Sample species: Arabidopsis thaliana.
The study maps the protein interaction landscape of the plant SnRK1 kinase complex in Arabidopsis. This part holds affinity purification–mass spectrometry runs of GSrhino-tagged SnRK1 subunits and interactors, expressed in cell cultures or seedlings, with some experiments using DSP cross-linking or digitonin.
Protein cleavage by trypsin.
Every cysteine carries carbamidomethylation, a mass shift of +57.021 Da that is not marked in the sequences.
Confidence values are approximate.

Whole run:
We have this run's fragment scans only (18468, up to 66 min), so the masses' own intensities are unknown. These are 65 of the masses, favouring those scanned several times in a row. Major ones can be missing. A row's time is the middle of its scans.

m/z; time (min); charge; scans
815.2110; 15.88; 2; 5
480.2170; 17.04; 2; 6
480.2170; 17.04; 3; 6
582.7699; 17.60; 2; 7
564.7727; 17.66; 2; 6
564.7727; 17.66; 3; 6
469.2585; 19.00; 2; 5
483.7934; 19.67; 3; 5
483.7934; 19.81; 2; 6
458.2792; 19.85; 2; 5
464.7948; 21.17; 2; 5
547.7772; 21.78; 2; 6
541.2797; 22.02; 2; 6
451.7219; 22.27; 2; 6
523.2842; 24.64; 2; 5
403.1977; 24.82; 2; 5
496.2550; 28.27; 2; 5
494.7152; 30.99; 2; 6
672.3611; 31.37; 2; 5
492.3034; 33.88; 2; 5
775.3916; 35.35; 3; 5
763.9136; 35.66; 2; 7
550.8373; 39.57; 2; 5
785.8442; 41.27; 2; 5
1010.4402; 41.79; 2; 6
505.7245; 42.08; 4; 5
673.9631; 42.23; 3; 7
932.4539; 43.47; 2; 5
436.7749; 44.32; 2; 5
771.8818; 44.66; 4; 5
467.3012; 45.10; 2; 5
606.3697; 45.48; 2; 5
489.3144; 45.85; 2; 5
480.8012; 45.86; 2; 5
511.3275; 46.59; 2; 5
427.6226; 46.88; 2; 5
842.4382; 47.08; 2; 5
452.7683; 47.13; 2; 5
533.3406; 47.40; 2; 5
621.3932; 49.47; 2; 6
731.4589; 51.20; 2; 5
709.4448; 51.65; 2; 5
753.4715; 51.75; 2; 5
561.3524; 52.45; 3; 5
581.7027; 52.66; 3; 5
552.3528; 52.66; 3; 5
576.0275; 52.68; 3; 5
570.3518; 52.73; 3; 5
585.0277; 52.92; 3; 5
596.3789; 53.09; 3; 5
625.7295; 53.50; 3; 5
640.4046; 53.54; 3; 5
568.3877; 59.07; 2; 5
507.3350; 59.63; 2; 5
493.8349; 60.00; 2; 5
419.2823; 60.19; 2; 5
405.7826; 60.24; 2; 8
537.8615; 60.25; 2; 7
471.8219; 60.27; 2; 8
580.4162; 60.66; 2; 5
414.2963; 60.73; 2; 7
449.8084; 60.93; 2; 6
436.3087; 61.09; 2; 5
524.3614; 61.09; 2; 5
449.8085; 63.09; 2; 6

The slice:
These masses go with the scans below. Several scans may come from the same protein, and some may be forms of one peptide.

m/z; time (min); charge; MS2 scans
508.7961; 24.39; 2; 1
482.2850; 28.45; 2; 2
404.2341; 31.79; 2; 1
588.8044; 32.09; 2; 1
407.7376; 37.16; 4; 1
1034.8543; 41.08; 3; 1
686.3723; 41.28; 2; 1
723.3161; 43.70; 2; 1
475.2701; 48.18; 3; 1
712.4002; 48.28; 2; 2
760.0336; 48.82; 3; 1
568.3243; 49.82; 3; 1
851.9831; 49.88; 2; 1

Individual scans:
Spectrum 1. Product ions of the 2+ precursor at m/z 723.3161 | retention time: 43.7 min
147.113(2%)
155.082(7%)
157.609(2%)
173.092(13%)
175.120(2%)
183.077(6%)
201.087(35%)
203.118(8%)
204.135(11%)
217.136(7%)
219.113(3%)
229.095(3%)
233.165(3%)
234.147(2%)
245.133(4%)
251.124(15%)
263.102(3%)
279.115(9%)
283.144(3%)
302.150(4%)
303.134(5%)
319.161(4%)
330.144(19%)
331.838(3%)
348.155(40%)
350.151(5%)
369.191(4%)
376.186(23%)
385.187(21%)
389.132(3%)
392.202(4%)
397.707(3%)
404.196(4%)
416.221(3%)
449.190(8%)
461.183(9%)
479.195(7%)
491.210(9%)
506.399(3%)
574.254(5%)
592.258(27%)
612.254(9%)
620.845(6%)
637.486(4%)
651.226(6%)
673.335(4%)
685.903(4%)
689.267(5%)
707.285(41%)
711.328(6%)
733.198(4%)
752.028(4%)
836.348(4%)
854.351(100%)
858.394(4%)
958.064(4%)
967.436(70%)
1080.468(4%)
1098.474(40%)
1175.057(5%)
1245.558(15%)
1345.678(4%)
Putative peptide: EAFMLFDTDGDGK
Probability: 99%
Runners-up: n/a
Fragment annotation:
* 854.351 = y8
* 967.436 = y9
* 707.285 = y7
* 1098.474 = y10
* 348.155 = b3
* 201.087 = b2
* 592.258 = y6
* 376.186 = y4
* 330.144 = b3-H2O
* 251.124 = int(FM-CO)
* 1245.558 = y11
* 173.092 = a2
* 204.135 = y2
* 461.183 = b4-H2O
* 279.115 = int(FM)
* 491.210 = y5
* 479.195 = b4
* 217.136 = int(ML-CO)
* 183.077 = b2-H2O
* 574.254 = y6-H2O
* 350.151 = int(AFM)
* 689.267 = y7-H2O
* 1080.468 = y10-H2O
* 836.348 = y8-H2O
* 392.202 = int(FML)
* 319.161 = y3
* 245.133 = int(ML)
* 263.102 = int(FD)
* 389.132 = int(DTDG)
* 219.113 = int(AF)
* 147.113 = y1

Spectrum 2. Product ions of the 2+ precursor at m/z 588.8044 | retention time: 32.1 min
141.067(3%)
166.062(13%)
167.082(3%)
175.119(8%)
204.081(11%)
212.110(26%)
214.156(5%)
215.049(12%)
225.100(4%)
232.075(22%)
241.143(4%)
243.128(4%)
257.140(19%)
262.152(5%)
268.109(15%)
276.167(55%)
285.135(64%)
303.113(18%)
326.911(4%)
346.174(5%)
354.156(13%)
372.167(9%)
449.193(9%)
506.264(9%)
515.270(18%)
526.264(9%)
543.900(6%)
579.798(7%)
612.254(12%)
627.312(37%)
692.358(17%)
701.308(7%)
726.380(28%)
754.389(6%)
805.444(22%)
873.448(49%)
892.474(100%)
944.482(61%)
Putative peptide: FHSLSLTDTR
Probability: 99%
Runners-up: n/a
Fragment annotation:
* 892.474 = y8
* 285.135 = b2
* 276.167 = y2
* 805.444 = y7
* 257.140 = a2
* 515.270 = y9^2
* 692.358 = y6
* 354.156 = b3-H2O
* 372.167 = b3
* 506.264 = y9-H2O^2
* 175.119 = y1
* 579.798 = precursor-H2O^2
* 225.100 = int(HS)

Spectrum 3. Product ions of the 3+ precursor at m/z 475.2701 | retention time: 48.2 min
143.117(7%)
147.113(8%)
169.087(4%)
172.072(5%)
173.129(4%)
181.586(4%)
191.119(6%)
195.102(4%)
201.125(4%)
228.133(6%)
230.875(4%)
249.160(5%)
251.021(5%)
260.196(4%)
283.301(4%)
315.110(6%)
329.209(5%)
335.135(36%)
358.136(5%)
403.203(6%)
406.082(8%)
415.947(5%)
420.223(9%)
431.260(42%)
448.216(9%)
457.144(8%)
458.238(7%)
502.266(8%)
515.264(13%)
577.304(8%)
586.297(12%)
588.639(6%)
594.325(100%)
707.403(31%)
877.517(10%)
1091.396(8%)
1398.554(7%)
Putative peptide: ASAFGLGLIYGNIK
Probability: 90%
Runners-up: n/a
Fragment annotation:
* 594.325 = y5
* 431.260 = y4
* 335.135 = int(YGN)
* 707.403 = y6
* 586.297 = b7-H2O
* 877.517 = y8
* 448.216 = int(IYGN)
* 577.304 = y5-NH3
* 147.113 = y1
* 228.133 = int(NI)
* 172.072 = int(GN)
* 260.196 = y2

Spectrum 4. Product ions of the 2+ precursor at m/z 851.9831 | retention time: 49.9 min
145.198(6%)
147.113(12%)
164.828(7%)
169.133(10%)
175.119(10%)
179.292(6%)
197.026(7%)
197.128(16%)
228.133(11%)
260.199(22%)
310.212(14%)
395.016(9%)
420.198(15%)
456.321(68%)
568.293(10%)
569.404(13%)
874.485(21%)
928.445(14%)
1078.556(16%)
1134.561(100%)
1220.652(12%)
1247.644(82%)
Putative peptide: RFAGLSEIMEIPVLK
Probability: 90%
Runners-up: n/a
Fragment annotation:
* 1134.561 = b10
* 1247.644 = b11
* 456.321 = y4
* 260.199 = y2
* 874.485 = b8
* 197.128 = int(PV)
* 310.212 = int(IPV)
* 569.404 = y5
* 147.113 = y1
* 169.133 = int(PV-CO)

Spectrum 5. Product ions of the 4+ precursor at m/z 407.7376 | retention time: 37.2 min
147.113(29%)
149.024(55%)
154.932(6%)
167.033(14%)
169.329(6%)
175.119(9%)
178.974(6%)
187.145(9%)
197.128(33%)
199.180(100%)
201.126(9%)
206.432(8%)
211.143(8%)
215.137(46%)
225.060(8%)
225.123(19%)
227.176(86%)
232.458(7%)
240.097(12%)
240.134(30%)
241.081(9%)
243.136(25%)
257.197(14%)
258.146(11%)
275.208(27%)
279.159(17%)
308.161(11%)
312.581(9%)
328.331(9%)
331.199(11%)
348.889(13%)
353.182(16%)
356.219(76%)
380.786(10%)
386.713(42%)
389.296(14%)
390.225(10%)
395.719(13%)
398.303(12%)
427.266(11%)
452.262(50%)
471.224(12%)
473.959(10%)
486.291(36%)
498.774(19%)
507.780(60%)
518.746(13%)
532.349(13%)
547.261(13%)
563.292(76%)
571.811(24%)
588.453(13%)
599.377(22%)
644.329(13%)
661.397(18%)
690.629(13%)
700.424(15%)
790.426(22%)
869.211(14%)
Putative peptide: LIELQQLEEEKKK
Probability: 99%
Runners-up: n/a
Fragment annotation:
* 199.180 = a2
* 227.176 = b2
* 356.219 = b3
* 507.780 = y8-NH3^2
* 452.262 = y7^2
* 386.713 = y6-H2O^2
* 240.134 = int(EK-H2O)
* 147.113 = y1
* 275.208 = y2
* 243.136 = int(IE)
* 571.811 = y9-NH3^2
* 790.426 = y6
* 225.123 = int(IE-H2O)
* 257.197 = y2-H2O
* 532.349 = y4
* 395.719 = y6^2
* 258.146 = int(EK)
* 331.199 = y5^2

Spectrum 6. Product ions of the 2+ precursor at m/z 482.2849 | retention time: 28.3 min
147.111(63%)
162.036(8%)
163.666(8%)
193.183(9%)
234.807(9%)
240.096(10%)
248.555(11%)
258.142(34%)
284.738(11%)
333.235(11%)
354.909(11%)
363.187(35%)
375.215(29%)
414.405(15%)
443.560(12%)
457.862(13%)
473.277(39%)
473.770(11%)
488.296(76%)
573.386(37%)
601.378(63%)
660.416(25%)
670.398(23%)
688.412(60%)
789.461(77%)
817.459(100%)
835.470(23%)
Putative peptide: RAFILSEK
Probability: 98%
Runners-up: n/a
Fragment annotation:
* 817.459 = b7
* 789.461 = y7-H2O
* 488.296 = b4
* 147.111 = y1
* 601.378 = b5
* 688.412 = b6
* 473.277 = precursor-H2O^2
* 573.386 = a5
* 363.187 = y3
* 258.142 = y2-H2O
* 375.215 = b3
* 660.416 = a6
* 670.398 = b6-H2O
* 473.770 = precursor-NH3^2

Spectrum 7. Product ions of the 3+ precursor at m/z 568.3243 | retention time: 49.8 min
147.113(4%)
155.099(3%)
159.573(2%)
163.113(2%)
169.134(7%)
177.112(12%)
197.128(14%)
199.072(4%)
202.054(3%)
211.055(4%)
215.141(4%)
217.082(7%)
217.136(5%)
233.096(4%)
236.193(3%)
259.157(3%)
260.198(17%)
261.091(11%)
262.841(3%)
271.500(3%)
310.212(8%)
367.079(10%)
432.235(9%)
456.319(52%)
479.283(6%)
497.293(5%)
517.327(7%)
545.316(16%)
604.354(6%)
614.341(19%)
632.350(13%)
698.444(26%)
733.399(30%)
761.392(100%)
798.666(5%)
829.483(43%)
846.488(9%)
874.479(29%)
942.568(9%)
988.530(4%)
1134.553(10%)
Same neutral mass as scan 4, in a different charge state and at about the same time. Recurring here: that scan's b8, b10, y1, y2 and y4.
Putative peptide: RFAGLSEIMEIPVLK
Probability: 99%
Runners-up: n/a
Fragment annotation:
* 761.392 = b7
* 456.319 = y4
* 829.483 = y7
* 733.399 = a7
* 874.479 = b8
* 698.444 = y6
* 614.341 = b6-H2O
* 260.198 = y2
* 545.316 = b5
* 197.128 = int(PV)
* 632.350 = b6
* 261.091 = int(ME)
* 1134.553 = b10
* 942.568 = y8
* 846.488 = a8
* 432.235 = b4
* 310.212 = int(IPV)
* 169.134 = int(PV-CO)
* 517.327 = a5
* 217.082 = int(SE)
* 604.354 = a6
* 147.113 = y1
* 199.072 = int(SE-H2O)
* 233.096 = int(ME-CO)

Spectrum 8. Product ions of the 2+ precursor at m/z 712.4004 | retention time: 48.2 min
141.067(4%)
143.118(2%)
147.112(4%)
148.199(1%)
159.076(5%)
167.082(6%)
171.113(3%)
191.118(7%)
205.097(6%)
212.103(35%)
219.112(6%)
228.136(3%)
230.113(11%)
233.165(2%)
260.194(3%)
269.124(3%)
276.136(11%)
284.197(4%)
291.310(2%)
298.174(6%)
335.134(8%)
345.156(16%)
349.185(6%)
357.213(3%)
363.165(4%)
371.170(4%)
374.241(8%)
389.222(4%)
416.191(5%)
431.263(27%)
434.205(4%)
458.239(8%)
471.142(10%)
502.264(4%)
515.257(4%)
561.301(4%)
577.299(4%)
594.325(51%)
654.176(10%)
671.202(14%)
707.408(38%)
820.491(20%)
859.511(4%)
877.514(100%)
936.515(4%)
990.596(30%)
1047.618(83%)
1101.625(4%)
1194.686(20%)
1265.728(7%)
Same neutral mass as scan 3, in a different charge state and at about the same time. The peaks in common include that scan's y1, y2, y4, y5, y6 and y8.
Putative peptide: ASAFGLGLIYGNIK
Probability: 99%
Runners-up: n/a
Fragment annotation:
* 877.514 = y8
* 1047.618 = y10
* 594.325 = y5
* 707.408 = y6
* 212.103 = b3-H2O
* 990.596 = y9
* 431.263 = y4
* 1194.686 = y11
* 820.491 = y7
* 230.113 = b3
* 276.136 = int(AFG)
* 335.134 = int(YGN)
* 374.241 = y3
* 191.118 = int(AF-CO)
* 1265.728 = y12
* 219.112 = int(AF)
* 205.097 = int(FG)
* 416.191 = b5-H2O
* 159.076 = b2
* 147.112 = y1
* 363.165 = int(SAFG)
* 284.197 = int(LGL)
* 577.299 = y5-NH3
* 434.205 = b5
* 141.067 = b2-H2O
* 260.194 = y2
* 357.213 = y3-NH3
* 228.136 = int(NI)
* 171.113 = int(GL)
* 143.118 = int(GL-CO)

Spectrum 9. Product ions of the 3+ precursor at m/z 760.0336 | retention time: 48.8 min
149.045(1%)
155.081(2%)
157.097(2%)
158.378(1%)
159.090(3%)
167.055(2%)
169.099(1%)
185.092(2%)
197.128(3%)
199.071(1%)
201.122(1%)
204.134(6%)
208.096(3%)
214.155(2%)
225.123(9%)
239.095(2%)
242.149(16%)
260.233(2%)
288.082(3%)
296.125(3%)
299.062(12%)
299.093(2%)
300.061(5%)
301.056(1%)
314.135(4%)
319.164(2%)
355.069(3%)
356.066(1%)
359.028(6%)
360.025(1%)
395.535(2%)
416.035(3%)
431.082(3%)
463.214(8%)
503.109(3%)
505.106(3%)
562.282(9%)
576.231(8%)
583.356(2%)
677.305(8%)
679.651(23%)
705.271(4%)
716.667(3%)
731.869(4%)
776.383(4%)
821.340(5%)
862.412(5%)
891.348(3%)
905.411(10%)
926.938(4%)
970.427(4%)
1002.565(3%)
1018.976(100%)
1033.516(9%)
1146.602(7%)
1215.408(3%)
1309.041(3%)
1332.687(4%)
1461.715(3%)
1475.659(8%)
Putative peptide: LQPSEFDEWIKEVDVGSDGK
Probability: 99%
Runners-up: n/a
Fragment annotation:
* 1018.976 = y18^2
* 679.651 = y18^3
* 242.149 = b2
* 905.411 = y9
* 562.282 = y6
* 1033.516 = y10
* 225.123 = b2-NH3
* 463.214 = y5
* 576.231 = int(PSEFD)
* 677.305 = y7
* 1146.602 = y11
* 204.134 = y2
* 862.412 = y15^2
* 776.383 = y8
* 314.135 = int(PSE)
* 926.938 = y16^2
* 705.271 = int(PSEFDE)
* 1332.687 = y12
* 296.125 = int(PSE-H2O)
* 159.090 = immonium W
* 1461.715 = y13
* 319.164 = y3
* 214.155 = a2
* 185.092 = int(PS)
* 157.097 = int(VG)

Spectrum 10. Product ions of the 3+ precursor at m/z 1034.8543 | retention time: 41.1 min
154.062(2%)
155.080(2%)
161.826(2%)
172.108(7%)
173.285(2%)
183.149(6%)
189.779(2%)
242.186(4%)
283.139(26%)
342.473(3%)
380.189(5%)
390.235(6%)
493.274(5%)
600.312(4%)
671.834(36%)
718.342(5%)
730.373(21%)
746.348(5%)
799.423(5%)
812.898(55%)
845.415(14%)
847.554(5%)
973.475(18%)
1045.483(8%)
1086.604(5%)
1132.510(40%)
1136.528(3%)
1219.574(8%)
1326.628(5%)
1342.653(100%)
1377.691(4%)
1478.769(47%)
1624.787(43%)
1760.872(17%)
Putative peptide: LKPPGPYAYVQYTPGQPISSNNPNEGSVK
Probability: 90%
Runners-up: n/a
Fragment annotation:
* 1342.653 = y13
* 812.898 = y16^2
* 1478.769 = b13
* 1624.787 = y16
* 1132.510 = y11
* 671.834 = y13^2
* 283.139 = int(PGQ)
* 730.373 = y7
* 1760.872 = b16
* 1045.483 = y10
* 390.235 = y4
* 1086.604 = b10
* 493.274 = int(PGQPI)
* 380.189 = int(PGQP)
* 242.186 = b2
* 155.080 = int(PG)

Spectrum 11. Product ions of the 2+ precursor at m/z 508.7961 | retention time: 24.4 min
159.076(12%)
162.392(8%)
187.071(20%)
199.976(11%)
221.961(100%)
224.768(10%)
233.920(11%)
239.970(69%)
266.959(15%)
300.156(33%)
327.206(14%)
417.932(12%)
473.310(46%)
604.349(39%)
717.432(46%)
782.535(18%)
Putative peptide: GEIIMPTKK
Probability: 80%
Runners-up: none of these (20%)
Fragment annotation:
* 473.310 = y4
* 717.432 = y6
* 604.349 = y5
* 300.156 = b3
* 187.071 = b2
* 327.206 = int(PTK)
* 159.076 = a2

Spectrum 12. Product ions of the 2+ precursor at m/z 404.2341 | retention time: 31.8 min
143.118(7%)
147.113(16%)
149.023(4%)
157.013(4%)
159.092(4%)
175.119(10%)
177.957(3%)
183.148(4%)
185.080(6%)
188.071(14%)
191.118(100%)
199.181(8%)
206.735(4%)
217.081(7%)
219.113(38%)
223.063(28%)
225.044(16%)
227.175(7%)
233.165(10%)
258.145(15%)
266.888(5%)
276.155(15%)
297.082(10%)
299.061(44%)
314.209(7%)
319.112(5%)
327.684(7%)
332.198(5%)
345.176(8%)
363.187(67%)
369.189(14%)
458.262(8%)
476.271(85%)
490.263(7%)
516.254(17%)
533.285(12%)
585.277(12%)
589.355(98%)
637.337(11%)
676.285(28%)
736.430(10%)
Against scan 6, this peptide measures about 156.10 Da lighter. The peaks in common include scan 6's y1 and y3. Shifted by that mass: that scan's b3 to 219.113 (b2 here), b4 to 332.198 (b3 here).
Putative peptide: AFILSEK
Probability: 99%
Runners-up: n/a
Fragment annotation:
* 191.118 = a2
* 589.355 = y5
* 476.271 = y4
* 363.187 = y3
* 219.113 = b2
* 147.113 = y1
* 258.145 = y2-H2O
* 276.155 = y2
* 736.430 = y6
* 458.262 = y4-H2O
* 345.176 = y3-H2O
* 199.181 = int(IL-CO)
* 314.209 = int(ILS)
* 227.175 = int(IL)
* 217.081 = int(SE)
* 332.198 = b3

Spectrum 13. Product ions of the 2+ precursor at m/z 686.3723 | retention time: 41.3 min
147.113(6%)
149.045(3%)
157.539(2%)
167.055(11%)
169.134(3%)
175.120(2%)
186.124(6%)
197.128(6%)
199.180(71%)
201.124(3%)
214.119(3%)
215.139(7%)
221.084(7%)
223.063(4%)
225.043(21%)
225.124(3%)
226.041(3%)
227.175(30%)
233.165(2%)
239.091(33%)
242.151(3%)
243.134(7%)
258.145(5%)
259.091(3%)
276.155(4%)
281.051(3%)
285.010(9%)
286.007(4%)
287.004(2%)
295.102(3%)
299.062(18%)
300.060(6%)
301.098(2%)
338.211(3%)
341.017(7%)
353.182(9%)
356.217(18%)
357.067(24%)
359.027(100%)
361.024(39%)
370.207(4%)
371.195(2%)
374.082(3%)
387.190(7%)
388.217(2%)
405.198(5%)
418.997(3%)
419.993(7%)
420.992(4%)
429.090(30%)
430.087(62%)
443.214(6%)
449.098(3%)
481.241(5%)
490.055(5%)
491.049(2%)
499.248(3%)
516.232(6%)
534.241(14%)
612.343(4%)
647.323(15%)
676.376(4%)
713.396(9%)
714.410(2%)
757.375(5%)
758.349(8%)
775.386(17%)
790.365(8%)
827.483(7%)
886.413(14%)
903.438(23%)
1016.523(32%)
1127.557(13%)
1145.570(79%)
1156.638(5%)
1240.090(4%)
Relative to scan 5, the neutral mass is about 256.19 Da lighter. Shared peaks include scan 5's b2, b3 and y1. Moved by the same mass: scan 5's y4 to 276.155 (y2 here), y6 to 534.241 (y4 here).
Putative peptide: LIELQQLEEEK
Probability: 99%
Runners-up: n/a
Fragment annotation:
* 1145.570 = y9
* 199.180 = a2
* 1016.523 = y8
* 227.175 = b2
* 903.438 = y7
* 356.217 = b3
* 775.386 = y6
* 647.323 = y5
* 534.241 = y4
* 886.413 = y7-NH3
* 1127.557 = y9-H2O
* 758.349 = y6-NH3
* 387.190 = y3-H2O
* 243.134 = int(IE)
* 215.139 = int(IE-CO)
* 443.214 = y7-H2O^2
* 147.113 = y1
* 516.232 = y4-H2O
* 405.198 = y3
* 258.145 = y2-H2O
* 757.375 = y6-H2O
* 276.155 = y2
* 370.207 = int(LQQ)
* 242.151 = int(LQ)
* 259.091 = int(EE)
* 225.124 = int(IE-H2O)
* 338.211 = b3-H2O
* 499.248 = int(ELQQ)

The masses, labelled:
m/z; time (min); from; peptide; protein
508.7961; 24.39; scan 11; GEIIMPTKK (uncertain); RPL31, if the peptide is right
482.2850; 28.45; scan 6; RAFILSEK; hypothetical protein (A0A654FGM2)
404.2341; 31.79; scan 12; AFILSEK; hypothetical protein (A0A654FGM2)
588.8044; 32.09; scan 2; FHSLSLTDTR; hypothetical protein (A0A654FGM2)
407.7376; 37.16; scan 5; LIELQQLEEEKKK; hypothetical protein (A0A654FGM2)
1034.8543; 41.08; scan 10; LKPPGPYAYVQYTPGQPISSNNPNEGSVK; hypothetical protein (A0A654FGM2)
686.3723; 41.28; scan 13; LIELQQLEEEK; hypothetical protein (A0A654FGM2)
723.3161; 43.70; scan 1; EAFMLFDTDGDGK; CML14 (or a close relative)
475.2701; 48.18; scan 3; ASAFGLGLIYGNIK; ATP synthase E chain (A0A654F4D6)
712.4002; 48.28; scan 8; ASAFGLGLIYGNIK; ATP synthase E chain (A0A654F4D6)
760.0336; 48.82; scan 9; LQPSEFDEWIKEVDVGSDGK; CML14
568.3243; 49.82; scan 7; RFAGLSEIMEIPVLK; RPL31
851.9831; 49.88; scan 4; RFAGLSEIMEIPVLK; RPL31

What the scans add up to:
- Scans 1 and 9: 2 peptides of Probable calcium-binding protein CML14 (CML14, Q8VZ50). These scans cover residues 16-28 and 116-135 of its 148 residues. 1 of the peptides could also come from a close relative.
- Scans 2, 5, 6, 10, 12 and 13: 6 peptides of hypothetical protein (At3g51010, A0A654FGM2). These scans cover residues 63-72, 89-117, 129-136 and 172-184 of its 188 residues.